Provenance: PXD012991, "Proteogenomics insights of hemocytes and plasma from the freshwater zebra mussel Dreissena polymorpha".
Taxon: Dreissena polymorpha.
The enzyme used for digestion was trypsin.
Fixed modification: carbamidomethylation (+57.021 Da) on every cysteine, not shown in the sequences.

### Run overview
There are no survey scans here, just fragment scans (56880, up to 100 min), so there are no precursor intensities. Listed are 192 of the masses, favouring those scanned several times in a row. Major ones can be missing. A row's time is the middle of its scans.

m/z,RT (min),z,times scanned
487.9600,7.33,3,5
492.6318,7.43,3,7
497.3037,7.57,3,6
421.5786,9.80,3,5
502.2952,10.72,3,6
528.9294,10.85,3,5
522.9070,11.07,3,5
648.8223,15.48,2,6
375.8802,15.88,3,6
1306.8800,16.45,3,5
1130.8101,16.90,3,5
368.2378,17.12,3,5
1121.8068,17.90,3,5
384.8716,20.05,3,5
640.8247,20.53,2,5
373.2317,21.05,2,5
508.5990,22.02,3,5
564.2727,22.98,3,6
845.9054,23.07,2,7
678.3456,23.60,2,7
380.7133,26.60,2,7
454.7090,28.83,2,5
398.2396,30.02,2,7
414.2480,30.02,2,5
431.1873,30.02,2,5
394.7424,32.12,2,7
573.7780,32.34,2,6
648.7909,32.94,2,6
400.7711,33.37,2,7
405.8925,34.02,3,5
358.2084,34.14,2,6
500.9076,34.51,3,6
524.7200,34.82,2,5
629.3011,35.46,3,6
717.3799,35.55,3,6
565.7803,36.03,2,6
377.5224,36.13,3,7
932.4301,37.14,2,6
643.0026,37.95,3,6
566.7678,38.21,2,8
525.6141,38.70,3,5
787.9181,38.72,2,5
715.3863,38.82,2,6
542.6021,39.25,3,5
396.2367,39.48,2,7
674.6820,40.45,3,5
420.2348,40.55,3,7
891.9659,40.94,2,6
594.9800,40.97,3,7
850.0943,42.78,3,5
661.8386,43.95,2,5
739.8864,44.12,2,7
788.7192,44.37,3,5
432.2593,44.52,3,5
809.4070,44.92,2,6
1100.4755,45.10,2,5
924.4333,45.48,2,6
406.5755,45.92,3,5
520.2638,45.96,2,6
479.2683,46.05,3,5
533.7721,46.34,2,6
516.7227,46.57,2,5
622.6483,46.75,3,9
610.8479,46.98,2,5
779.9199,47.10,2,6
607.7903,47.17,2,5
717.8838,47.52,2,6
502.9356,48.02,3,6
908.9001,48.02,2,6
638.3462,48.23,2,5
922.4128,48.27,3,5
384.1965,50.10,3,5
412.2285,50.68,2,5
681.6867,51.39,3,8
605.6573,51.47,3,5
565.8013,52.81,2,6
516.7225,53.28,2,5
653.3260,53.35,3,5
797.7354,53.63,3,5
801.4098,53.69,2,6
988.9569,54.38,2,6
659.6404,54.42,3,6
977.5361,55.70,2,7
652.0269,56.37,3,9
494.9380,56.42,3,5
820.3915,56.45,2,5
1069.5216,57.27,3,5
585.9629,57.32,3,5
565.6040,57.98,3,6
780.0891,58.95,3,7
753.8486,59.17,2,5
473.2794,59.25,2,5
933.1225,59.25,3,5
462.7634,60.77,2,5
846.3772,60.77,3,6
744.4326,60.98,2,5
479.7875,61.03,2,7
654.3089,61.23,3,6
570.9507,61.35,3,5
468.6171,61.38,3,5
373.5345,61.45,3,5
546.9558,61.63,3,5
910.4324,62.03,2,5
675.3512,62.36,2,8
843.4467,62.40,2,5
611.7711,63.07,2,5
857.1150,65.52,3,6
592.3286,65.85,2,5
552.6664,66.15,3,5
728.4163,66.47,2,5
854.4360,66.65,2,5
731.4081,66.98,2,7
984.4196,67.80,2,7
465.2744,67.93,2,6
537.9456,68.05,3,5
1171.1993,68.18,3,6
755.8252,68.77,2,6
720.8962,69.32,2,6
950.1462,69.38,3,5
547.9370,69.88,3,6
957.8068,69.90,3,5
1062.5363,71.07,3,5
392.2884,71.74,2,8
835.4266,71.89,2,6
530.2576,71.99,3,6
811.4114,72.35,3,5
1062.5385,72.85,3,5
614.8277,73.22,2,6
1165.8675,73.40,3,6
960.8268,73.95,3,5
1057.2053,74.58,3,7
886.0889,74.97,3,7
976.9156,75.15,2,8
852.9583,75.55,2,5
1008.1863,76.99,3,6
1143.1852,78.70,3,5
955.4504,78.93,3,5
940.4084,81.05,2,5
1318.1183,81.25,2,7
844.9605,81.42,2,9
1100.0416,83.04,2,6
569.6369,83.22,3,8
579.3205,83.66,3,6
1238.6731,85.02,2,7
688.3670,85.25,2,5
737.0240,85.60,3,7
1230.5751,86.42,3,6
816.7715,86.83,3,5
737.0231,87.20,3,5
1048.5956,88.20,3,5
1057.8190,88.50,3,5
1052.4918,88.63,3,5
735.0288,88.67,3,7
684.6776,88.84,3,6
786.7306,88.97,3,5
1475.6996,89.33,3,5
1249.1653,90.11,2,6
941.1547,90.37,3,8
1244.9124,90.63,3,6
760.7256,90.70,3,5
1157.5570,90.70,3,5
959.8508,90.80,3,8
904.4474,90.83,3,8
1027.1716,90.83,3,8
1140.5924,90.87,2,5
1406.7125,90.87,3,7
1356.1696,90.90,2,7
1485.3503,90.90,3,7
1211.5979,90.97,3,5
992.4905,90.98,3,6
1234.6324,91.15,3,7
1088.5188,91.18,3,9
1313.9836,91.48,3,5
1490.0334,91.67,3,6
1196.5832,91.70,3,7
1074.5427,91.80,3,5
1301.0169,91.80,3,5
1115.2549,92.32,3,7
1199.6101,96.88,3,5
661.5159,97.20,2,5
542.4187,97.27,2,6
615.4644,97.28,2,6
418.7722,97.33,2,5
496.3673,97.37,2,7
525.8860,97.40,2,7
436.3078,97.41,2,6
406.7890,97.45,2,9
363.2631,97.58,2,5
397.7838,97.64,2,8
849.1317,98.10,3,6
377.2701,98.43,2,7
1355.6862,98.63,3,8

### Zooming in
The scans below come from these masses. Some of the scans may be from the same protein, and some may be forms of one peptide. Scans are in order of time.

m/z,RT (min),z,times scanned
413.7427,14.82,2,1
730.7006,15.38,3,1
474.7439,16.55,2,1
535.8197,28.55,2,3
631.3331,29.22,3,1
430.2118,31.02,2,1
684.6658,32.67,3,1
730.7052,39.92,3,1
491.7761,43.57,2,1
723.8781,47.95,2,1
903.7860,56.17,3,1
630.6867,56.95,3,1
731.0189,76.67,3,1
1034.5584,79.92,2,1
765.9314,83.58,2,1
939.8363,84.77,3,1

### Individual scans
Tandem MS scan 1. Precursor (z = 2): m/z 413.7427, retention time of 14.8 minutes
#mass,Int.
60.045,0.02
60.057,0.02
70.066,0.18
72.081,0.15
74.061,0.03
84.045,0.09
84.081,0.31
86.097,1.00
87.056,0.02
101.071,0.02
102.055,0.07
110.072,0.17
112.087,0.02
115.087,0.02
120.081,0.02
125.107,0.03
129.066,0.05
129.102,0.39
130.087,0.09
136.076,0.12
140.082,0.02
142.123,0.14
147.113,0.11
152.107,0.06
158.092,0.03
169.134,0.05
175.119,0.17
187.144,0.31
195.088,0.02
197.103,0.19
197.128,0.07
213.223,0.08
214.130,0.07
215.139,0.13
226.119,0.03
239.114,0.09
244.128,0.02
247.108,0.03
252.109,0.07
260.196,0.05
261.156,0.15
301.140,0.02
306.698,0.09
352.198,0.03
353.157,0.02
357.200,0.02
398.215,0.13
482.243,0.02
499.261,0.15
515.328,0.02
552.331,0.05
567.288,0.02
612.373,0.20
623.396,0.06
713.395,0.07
Peak assignments:
immonium T: 74.06
immonium K-NH3: 84.08
immonium L/I: 86.10
immonium N: 87.06
immonium H: 110.07
y1-H2O: 129.10
y1-NH3: 130.09
y1: 147.11
a2: 187.14
b2-H2O: 197.13
b2: 215.14
int TH: 239.11
y2-NH3: 244.13
int HN: 252.11
y2: 261.16
int LTH: 352.20
int THN: 353.16
y6 2+: 357.20
y3: 398.22
y4: 499.26
y6: 713.40
Peptide: LTLTHNK
Probability correct: 0.99

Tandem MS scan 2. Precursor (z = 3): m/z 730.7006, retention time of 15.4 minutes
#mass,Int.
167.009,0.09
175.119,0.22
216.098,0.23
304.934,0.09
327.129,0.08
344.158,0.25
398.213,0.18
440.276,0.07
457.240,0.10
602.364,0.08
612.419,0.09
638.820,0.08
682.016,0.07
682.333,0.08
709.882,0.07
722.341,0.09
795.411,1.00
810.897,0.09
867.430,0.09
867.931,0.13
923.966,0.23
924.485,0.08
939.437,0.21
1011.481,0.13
Peak assignments:
y1: 175.12
b2: 216.10
b3-NH3: 327.13
b3: 344.16
y6 2+: 398.21
y3: 440.28
b4: 457.24
y10 2+: 638.82
y11 2+: 682.33
y6: 795.41
y13 2+: 810.90
y14 2+: 867.43
y14 2+ isotope: 867.93
y15 2+: 923.97
y8: 1011.48
Peptide: TNQLIEQSHKTDPEEHKR
Probability correct: 0.99

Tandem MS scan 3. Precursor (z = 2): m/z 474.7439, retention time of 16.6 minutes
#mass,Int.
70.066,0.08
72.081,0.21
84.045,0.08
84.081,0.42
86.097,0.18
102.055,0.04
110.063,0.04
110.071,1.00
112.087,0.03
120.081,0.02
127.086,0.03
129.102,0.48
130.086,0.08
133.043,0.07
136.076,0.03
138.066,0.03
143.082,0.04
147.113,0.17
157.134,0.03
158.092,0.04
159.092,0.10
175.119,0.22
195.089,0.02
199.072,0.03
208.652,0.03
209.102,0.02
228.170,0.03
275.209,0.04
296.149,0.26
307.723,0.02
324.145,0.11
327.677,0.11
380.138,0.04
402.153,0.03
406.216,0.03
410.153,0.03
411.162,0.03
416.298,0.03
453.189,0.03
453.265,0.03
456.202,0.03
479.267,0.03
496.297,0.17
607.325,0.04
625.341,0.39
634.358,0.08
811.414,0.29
Peak assignments:
immonium E-H2O: 84.05
immonium L/I: 86.10
immonium E: 102.06
immonium H: 110.07
immonium R-NH3: 112.09
y1-NH3: 158.09
immonium W: 159.09
y1: 175.12
int HA: 209.10
a2: 296.15
b2: 324.15
y6 2+: 406.22
b3: 453.19
y4-NH3: 479.27
y4: 496.30
y5-H2O: 607.33
y5: 625.34
y6: 811.41
Peptide: HWEHAIR
Probability correct: 0.95

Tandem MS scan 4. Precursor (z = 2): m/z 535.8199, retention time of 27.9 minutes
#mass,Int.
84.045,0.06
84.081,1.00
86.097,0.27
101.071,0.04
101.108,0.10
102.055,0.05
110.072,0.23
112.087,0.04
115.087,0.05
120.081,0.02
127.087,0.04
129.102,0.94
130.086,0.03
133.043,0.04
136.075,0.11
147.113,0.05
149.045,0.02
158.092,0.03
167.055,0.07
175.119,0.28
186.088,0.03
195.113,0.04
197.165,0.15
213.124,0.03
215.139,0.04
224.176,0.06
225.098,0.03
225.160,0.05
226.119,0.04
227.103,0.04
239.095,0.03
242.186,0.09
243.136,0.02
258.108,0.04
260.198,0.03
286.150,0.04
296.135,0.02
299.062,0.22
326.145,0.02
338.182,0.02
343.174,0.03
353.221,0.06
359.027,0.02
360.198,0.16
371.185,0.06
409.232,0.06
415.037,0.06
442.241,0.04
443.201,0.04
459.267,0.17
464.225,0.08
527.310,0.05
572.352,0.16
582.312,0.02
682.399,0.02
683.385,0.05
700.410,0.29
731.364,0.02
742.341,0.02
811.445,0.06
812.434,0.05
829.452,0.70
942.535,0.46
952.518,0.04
Peak assignments:
immonium E-H2O: 84.05
immonium K-NH3: 84.08
immonium L/I: 86.10
immonium Q: 101.07
a1: 101.11
immonium E: 102.06
immonium R-NH3: 112.09
y1-NH3: 158.09
y1: 175.12
int GQ: 186.09
int LE-CO: 215.14
b2-H2O: 224.18
b2-NH3: 225.16
b2: 242.19
int LE: 243.14
int EQ: 258.11
y2-NH3: 286.15
y3-NH3: 343.17
b3-H2O: 353.22
y3: 360.20
y4-NH3: 442.24
y4: 459.27
precursor-NH3 2+: 527.31
y5: 572.35
y6-NH3: 683.39
y6: 700.41
y7-H2O: 811.45
y7: 829.45
y8: 942.54
Peptide: KLEQLVGQR
Probability correct: 0.99

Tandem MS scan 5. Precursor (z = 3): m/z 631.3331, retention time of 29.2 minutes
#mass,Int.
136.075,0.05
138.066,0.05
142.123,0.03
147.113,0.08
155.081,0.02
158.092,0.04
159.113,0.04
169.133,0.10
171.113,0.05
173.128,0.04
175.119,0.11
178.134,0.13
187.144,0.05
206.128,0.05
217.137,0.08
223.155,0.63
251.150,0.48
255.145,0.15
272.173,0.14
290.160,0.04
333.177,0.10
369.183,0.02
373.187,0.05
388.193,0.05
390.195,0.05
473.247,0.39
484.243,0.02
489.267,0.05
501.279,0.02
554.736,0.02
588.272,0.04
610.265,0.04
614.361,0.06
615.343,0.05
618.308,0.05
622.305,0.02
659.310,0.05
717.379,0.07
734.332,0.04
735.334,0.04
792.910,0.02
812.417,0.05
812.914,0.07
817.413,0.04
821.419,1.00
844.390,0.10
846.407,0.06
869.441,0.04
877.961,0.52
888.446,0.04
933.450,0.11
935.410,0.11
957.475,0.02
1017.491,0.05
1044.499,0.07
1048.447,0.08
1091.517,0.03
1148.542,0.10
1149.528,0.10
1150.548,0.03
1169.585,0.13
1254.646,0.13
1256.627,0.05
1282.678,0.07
Peak assignments:
y1-NH3: 158.09
y1: 175.12
a2: 223.16
b2: 251.15
y2-NH3: 255.15
y2: 272.17
b3-H2O: 290.16
int GSSR: 388.19
y4: 473.25
y5: 588.27
y6: 659.31
b7-H2O: 717.38
y15 2+: 792.91
y16-H2O 2+: 812.42
y16-H2O 2+ isotope: 812.91
y16 2+: 821.42
y8: 844.39
y17-NH3 2+: 869.44
y17 2+: 877.96
y9: 957.48
y10: 1044.50
y12: 1254.65
Peptide: HLGSSRPISLGQADSNPR
Probability correct: 0.90
Apparently also in the isolation window: IGGTSEVEVNEK, charge 2, m/z 631.32; its peaks: y1 147.11, b2 171.11, y4 489.27, y5 618.31, y8 933.45, y10 1091.52, y11 1148.54

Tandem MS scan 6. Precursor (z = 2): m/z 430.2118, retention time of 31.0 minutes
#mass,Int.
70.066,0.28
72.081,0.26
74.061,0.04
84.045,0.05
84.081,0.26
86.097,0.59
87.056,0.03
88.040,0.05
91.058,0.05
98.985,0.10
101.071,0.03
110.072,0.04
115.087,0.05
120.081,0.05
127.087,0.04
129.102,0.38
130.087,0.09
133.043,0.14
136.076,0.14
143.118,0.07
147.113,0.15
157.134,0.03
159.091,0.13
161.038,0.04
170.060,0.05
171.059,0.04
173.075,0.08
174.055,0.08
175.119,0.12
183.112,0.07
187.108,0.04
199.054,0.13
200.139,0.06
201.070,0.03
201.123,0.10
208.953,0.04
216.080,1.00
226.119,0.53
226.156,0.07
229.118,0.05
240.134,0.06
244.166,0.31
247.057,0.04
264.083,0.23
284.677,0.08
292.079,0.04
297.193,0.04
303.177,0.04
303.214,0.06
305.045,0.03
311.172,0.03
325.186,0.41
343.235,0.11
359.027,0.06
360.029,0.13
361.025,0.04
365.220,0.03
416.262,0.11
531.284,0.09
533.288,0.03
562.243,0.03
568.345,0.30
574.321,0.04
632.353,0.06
Peak assignments:
immonium P: 70.07
immonium V: 72.08
immonium Q-NH3: 84.05
immonium K-NH3: 84.08
immonium Q: 101.07
y1-H2O: 129.10
y1-NH3: 130.09
a1: 133.04
y1: 147.11
y2-H2O: 226.16
y2: 244.17
a2: 264.08
y5 2+: 284.68
b2: 292.08
int PQV: 325.19
y3: 343.24
y5: 568.35
Peptide: CMPQVPK
Probability correct: 0.95

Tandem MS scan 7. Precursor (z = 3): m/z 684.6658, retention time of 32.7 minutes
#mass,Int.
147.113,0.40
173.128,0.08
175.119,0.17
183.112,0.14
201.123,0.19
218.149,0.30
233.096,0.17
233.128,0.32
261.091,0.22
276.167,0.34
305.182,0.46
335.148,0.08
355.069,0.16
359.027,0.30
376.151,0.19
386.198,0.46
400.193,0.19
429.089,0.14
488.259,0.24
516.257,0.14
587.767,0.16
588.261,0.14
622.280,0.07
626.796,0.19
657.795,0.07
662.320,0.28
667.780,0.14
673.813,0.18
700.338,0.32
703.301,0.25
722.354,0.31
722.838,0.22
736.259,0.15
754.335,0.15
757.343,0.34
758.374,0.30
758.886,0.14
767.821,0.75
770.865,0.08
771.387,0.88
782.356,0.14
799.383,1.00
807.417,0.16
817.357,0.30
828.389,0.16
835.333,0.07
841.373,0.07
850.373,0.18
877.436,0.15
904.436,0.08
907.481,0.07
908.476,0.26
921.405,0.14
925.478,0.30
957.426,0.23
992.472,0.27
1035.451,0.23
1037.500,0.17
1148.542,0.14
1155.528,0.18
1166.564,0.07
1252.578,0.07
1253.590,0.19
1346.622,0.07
Peak assignments:
y1: 175.12
y2: 335.15
y11-NH3 2+: 673.81
b7-H2O: 758.37
y14 2+: 841.37
y6: 850.37
b8: 904.44
y7: 921.41
y8: 1035.45
y9: 1148.54
y11-NH3: 1346.62
Peptide: KLEGFNSQLNAKEEECR
Probability correct: 0.90

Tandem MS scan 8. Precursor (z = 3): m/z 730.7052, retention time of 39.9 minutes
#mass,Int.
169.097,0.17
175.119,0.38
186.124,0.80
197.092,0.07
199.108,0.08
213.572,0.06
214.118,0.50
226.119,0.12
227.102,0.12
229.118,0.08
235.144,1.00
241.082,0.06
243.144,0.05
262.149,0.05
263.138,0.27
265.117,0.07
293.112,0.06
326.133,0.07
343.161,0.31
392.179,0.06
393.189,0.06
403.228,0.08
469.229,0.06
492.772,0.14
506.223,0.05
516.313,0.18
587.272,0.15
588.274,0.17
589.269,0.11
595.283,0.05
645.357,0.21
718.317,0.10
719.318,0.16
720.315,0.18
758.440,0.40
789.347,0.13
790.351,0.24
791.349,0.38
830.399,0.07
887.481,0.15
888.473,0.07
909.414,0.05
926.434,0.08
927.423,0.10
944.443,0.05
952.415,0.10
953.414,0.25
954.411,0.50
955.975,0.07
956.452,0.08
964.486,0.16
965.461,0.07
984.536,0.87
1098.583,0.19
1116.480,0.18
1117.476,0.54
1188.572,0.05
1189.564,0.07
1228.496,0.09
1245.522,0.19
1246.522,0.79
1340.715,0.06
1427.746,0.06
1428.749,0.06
Peak assignments:
y1: 175.12
a2: 235.14
b2: 263.14
b3: 392.18
y3: 403.23
int PELE: 469.23
y8 2+: 492.77
y4: 516.31
b10-NH3 2+: 595.28
y5: 645.36
y6: 758.44
y7: 887.48
y16-NH3 2+: 955.98
y16 2+: 964.49
y8: 984.54
y9: 1098.58
b10-H2O: 1188.57
y11: 1340.72
y12: 1427.75
y12 isotope: 1428.75
Peptide: YVEENKSNKNPELEIIDR
Probability correct: 0.99
Apparently also in the isolation window: NVEYYAMGHMSR, charge 2, m/z 729.32; its peaks: b2 214.12, y2 262.15, b3 343.16, y3 393.19, b4 506.22, y5 587.27, y7 789.35, y8 952.42

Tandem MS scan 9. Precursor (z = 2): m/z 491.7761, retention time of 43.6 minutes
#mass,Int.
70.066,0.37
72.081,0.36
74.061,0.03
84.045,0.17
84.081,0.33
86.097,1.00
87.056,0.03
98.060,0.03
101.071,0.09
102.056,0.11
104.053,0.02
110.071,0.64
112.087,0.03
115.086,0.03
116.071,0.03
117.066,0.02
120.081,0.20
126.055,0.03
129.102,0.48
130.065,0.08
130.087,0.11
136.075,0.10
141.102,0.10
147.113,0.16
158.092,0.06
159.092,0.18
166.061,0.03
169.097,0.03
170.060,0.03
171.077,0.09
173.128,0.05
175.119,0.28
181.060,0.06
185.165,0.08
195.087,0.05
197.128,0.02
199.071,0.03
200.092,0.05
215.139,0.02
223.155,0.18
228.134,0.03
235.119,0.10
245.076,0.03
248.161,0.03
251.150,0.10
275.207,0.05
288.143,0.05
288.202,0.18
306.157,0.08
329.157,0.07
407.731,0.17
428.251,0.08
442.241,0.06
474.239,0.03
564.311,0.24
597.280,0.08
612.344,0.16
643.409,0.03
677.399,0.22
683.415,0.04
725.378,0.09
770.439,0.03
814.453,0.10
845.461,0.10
Peak assignments:
immonium P: 70.07
immonium E-H2O: 84.05
immonium L/I: 86.10
immonium E: 102.06
immonium H: 110.07
immonium R-NH3: 112.09
immonium F: 120.08
a2: 141.10
y1-NH3: 158.09
b2: 169.10
y1: 175.12
int HI-CO: 223.16
int PH: 235.12
int HI: 251.15
b3-H2O: 288.14
y2: 288.20
b3: 306.16
y6 2+: 407.73
y4: 564.31
y5: 677.40
y6: 814.45
Peptide: APHIFEIR
Probability correct: 0.98

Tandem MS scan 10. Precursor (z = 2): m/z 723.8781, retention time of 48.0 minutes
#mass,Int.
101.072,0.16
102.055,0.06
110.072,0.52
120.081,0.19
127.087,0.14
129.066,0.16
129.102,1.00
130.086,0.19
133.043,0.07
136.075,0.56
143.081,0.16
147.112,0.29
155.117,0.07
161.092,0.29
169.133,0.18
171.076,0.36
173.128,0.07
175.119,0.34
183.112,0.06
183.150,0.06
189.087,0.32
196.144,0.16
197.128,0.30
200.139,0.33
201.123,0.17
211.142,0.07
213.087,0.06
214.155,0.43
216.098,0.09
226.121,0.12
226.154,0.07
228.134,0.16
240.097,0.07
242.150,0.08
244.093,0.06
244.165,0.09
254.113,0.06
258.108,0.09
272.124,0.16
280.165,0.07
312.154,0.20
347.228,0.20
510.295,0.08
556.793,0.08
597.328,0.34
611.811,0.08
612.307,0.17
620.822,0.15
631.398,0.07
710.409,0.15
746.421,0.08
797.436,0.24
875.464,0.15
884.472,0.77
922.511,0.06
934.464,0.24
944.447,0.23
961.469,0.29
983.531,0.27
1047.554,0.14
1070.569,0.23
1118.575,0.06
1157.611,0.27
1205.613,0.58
Peak assignments:
y1-H2O: 129.10
y1-NH3: 130.09
immonium Y: 136.08
y1: 147.11
a2: 161.09
b2-H2O: 171.08
b2: 189.09
b3-H2O: 272.12
y3: 347.23
y4: 510.30
y5: 597.33
y12-H2O 2+: 620.82
y6: 710.41
y7: 797.44
y8: 884.47
y9: 983.53
y10: 1070.57
y11: 1157.61
Peptide: TSTSSVSSISYSLK
Probability correct: 0.90

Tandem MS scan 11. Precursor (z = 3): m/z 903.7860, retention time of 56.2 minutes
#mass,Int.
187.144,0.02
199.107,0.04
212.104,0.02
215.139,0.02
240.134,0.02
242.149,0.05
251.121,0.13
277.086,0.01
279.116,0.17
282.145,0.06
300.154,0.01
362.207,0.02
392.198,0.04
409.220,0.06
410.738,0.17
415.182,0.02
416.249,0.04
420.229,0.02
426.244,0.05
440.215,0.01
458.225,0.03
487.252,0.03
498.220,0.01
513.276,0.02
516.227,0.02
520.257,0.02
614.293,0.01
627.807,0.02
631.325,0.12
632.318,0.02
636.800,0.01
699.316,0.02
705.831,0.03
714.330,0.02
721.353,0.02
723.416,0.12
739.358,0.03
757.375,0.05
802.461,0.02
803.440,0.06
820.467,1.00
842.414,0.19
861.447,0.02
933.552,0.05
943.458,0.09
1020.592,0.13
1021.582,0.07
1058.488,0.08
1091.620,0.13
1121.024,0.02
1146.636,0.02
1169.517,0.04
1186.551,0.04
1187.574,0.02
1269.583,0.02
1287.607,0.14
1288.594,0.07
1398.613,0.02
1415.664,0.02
Peak assignments:
int PT: 199.11
b2-H2O: 240.13
int PTT-H2O: 282.15
int PTT: 300.15
y7 2+: 362.21
y4-NH3: 409.22
y8 2+: 410.74
int PTTD: 415.18
y4: 426.24
b4-H2O: 440.22
b4: 458.23
y5: 513.28
int PTTDT: 516.23
b10-NH3 2+: 520.26
b12 2+: 636.80
y7: 723.42
b7-H2O: 739.36
b7: 757.38
y8-H2O: 802.46
y8-NH3: 803.44
y8: 820.47
y9: 933.55
y10: 1020.59
y11: 1091.62
Peptide: EKAEPTTPTTDTCSVASLPPLSPGPR
Probability correct: 0.90

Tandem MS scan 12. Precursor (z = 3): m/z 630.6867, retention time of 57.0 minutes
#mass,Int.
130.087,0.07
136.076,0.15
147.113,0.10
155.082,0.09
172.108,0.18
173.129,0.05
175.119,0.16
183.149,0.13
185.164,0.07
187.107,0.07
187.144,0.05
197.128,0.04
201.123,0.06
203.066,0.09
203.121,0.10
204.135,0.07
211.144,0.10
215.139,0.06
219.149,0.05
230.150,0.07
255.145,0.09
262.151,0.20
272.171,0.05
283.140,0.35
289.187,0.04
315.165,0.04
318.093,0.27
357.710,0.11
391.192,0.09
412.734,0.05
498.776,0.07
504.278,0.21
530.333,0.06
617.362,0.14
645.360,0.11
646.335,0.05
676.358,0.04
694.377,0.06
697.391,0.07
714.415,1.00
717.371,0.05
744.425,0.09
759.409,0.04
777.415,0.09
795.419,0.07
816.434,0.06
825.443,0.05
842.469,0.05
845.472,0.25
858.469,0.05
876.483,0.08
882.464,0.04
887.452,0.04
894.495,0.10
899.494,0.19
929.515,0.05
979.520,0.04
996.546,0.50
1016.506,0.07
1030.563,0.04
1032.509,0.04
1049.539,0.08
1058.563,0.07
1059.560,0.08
Peak assignments:
immonium Y: 136.08
int PG: 155.08
int TV-CO: 173.13
y1: 175.12
int PL-CO: 183.15
int TL-CO: 187.14
int VP: 197.13
int TV: 201.12
int PL: 211.14
int TL: 215.14
b2: 230.15
y2: 262.15
int PGQ: 283.14
y6 2+: 357.71
y3: 391.19
y7-H2O 2+: 412.73
y9 2+: 498.78
y4: 504.28
y5: 617.36
b6: 694.38
y6-NH3: 697.39
y6: 714.42
b7-H2O: 777.42
b7: 795.42
y7-NH3: 825.44
y7: 842.47
b16 2+: 858.47
b8-H2O: 876.48
y8-NH3: 882.46
b8: 894.50
y8: 899.49
y9-NH3: 979.52
y9: 996.55
b10-H2O: 1030.56
Peptide: TKYSTLTVPGQPLLESR
Probability correct: 0.90

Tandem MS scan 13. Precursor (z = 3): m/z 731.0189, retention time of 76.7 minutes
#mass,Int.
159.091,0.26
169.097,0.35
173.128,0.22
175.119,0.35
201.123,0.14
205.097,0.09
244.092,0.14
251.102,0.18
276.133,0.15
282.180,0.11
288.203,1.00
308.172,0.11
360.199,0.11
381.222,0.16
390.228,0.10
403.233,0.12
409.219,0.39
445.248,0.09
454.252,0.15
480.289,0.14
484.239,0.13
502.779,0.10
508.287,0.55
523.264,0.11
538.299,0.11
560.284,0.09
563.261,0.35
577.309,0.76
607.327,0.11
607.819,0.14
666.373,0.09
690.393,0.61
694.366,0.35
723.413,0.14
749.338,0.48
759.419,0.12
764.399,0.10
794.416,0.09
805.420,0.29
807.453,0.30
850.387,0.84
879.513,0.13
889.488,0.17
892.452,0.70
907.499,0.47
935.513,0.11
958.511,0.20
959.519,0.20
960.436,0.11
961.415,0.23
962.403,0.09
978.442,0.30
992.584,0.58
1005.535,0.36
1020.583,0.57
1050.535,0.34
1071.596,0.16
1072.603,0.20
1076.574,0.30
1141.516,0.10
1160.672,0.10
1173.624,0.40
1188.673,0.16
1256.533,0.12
Peak assignments:
immonium W: 159.09
a2: 173.13
y1: 175.12
b2: 201.12
int QD: 244.09
y2: 288.20
int AHV: 308.17
a4: 381.22
y3: 403.23
b4: 409.22
a5: 480.29
b5: 508.29
y4: 563.26
a6: 666.37
b6: 694.37
y5: 749.34
b7: 807.45
y6: 850.39
b8: 935.51
y14 2+: 960.44
y7-NH3: 961.42
y7: 978.44
b9: 1050.54
y8: 1141.52
y9: 1256.53
Peptide: SLAHVWLQDYQTWCDLR
Probability correct: 0.99
Apparently also in the isolation window: IPQIRDPSLPALSDLPASFR, charge 3, m/z 731.74; its peaks: y5 577.31, y6 690.39, b6 723.41, y7 805.42, y8 892.45, b8 907.50, y9 1005.54, b9 1020.58, y10 1076.57, y11 1173.62, b11 1188.67

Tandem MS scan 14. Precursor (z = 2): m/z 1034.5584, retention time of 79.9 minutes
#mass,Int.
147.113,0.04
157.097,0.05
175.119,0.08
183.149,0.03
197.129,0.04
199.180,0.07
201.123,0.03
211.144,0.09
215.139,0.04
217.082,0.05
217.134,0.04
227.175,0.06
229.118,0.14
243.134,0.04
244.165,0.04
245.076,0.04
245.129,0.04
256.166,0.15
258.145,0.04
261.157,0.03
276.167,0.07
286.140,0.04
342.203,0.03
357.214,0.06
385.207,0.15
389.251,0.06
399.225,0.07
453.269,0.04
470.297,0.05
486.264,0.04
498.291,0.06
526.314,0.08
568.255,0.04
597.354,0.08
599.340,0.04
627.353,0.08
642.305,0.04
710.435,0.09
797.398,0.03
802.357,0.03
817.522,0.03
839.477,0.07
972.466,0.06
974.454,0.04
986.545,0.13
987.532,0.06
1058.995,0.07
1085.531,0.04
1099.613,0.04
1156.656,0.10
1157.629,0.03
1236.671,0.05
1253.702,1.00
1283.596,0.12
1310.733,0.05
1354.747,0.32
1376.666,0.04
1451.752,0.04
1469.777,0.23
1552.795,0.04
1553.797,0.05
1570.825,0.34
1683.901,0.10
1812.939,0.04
Peak assignments:
b2: 157.10
y1: 175.12
int LT-H2O: 197.13
int VE-CO: 201.12
int LT: 215.14
int TD: 217.08
int VE: 229.12
int EL: 243.13
b3: 256.17
y2: 276.17
int VEL: 342.20
a4: 357.21
b4: 385.21
y3: 389.25
a5: 470.30
b5: 498.29
y4: 526.31
y5: 597.35
b6: 599.34
y11 2+: 627.35
y6: 710.44
b8-H2O: 797.40
y7: 839.48
y8: 986.55
y9: 1099.61
y10: 1156.66
y11-NH3: 1236.67
y11: 1253.70
y12: 1354.75
y13-H2O: 1451.75
y13: 1469.78
y14-H2O: 1552.80
y14-NH3: 1553.80
y14: 1570.83
y15: 1683.90
y16: 1812.94
Peptide: GVVELTDTPGLFELAHLTR
Probability correct: 0.99

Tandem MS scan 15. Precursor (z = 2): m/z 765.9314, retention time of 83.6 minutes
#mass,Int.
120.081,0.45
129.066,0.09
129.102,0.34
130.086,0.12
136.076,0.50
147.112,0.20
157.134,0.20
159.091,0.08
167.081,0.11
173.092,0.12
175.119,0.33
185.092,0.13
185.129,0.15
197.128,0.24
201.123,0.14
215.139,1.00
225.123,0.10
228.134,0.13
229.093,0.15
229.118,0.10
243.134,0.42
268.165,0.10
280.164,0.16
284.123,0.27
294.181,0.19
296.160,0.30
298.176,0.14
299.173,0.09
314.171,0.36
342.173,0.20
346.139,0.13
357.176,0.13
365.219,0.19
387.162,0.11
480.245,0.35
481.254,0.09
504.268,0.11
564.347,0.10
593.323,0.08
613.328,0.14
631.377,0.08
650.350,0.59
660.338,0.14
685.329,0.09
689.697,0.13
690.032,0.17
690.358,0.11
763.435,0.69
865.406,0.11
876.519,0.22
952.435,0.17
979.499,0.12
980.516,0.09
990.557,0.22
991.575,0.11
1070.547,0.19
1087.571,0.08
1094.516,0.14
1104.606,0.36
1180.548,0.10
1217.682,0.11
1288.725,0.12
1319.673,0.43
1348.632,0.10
Peak assignments:
immonium F: 120.08
y1-H2O: 129.10
y1-NH3: 130.09
y1: 147.11
int IA-CO: 157.13
int IA: 185.13
int ID-CO: 201.12
a2: 215.14
b2-H2O: 225.12
int LN: 228.13
int NN: 229.09
int ID: 229.12
b2: 243.13
y2: 294.18
b3-H2O: 296.16
int ALN: 299.17
b3: 314.17
int GIDA: 357.18
y3: 365.22
y4: 480.25
y5: 593.32
y6: 650.35
y7: 763.44
y8: 876.52
y9: 990.56
y10-NH3: 1087.57
y10: 1104.61
y11: 1217.68
y12: 1288.73
Peptide: EIALNNILGIDAFK
Probability correct: 0.99

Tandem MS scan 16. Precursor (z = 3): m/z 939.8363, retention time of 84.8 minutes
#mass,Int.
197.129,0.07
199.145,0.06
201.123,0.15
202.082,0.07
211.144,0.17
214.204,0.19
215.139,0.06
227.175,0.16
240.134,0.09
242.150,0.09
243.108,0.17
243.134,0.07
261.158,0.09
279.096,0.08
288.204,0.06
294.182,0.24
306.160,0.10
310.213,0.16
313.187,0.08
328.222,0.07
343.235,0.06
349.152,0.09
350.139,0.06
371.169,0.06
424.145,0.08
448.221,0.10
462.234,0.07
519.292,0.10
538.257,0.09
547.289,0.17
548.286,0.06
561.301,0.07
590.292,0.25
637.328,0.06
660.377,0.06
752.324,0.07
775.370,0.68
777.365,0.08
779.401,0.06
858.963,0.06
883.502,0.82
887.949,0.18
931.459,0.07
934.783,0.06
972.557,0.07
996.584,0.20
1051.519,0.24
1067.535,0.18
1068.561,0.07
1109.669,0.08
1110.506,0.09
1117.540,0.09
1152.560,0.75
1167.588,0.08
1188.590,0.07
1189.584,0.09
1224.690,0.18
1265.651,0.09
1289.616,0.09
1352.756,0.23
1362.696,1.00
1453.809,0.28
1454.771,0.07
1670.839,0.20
Peak assignments:
int IT-H2O: 197.13
b2: 199.15
int SN: 202.08
int PI: 211.14
int IT: 215.14
int IL: 227.18
int LQ: 242.15
int QN: 243.11
int FI: 261.16
int ITI-H2O: 310.21
int LQA: 313.19
int ITI: 328.22
int SNF: 349.15
int QNQ: 371.17
int VSNF: 448.22
int SNFI: 462.23
a5: 519.29
b5: 547.29
y5: 590.29
b6: 660.38
y7: 775.37
b8-H2O: 883.50
b9: 972.56
y9: 1051.52
y10: 1152.56
y11: 1265.65
y12: 1362.70
Peptide: VVSNFILQALQNQPITIYGQGEQTR
Probability correct: 0.90

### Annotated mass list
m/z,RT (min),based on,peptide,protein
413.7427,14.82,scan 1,LTLTHNK,Disease resistance R13L4/SHOC-2-like LRR domain-containing protein (A0A9D4BF28)
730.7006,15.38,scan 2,TNQLIEQSHKTDPEEHKR,Nucleoprotein TPR/MLP1-2 domain-containing protein (A0A9D4BAK3)
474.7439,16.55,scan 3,HWEHAIR,protein kinase C (A0A9D4L9S1)
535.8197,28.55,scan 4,KLEQLVGQR,protein kinase C (A0A9D4L9S1)
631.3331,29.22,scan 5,HLGSSRPISLGQADSNPR,protein kinase C (A0A9D4L9S1)
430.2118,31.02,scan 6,CMPQVPK,protein kinase C (A0A9D4L9S1)
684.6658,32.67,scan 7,KLEGFNSQLNAKEEECR,Nucleoprotein TPR/MLP1-2 domain-containing protein (A0A9D4BAK3)
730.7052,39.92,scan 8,YVEENKSNKNPELEIIDR,Disease resistance R13L4/SHOC-2-like LRR domain-containing protein (A0A9D4BF28)
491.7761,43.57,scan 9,APHIFEIR,protein kinase C (A0A9D4L9S1)
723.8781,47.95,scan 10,TSTSSVSSISYSLK,protein kinase C (A0A9D4L9S1)
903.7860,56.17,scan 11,EKAEPTTPTTDTCSVASLPPLSPGPR,protein kinase C (A0A9D4L9S1)
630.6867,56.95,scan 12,TKYSTLTVPGQPLLESR,protein kinase C (A0A9D4L9S1)
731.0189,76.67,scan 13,SLAHVWLQDYQTWCDLR,protein kinase C (A0A9D4L9S1)
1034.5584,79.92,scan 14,GVVELTDTPGLFELAHLTR,Disease resistance R13L4/SHOC-2-like LRR domain-containing protein (A0A9D4BF28)
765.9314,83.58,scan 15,EIALNNILGIDAFK,protein kinase C (A0A9D4L9S1)
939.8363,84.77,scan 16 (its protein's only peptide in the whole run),VVSNFILQALQNQPITIYGQGEQTR,UDP-glucuronic acid decarboxylase 1 (A0A9D4G5P9) (rests on one peptide)

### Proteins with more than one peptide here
- Scans 1, 8 and 14: 3 peptides of Disease resistance R13L4/SHOC-2-like LRR domain-containing protein (DPMN_075627, A0A9D4BF28). These scans cover residues 7-50 of its 270 residues.
- Scans 2 and 7: 2 peptides of Nucleoprotein TPR/MLP1-2 domain-containing protein (DPMN_082895, A0A9D4BAK3). These scans cover residues 472-488 and 721-738 of its 1800 residues.
- Scans 3, 4, 5, 6, 9, 10, 11, 12, 13 and 15: 10 peptides of protein kinase C (DPMN_096446, A0A9D4L9S1). These scans cover residues 69-108, 112-129, 134-150, 217-223, 364-377, 387-394, 430-436 and 728-753 of its 806 residues.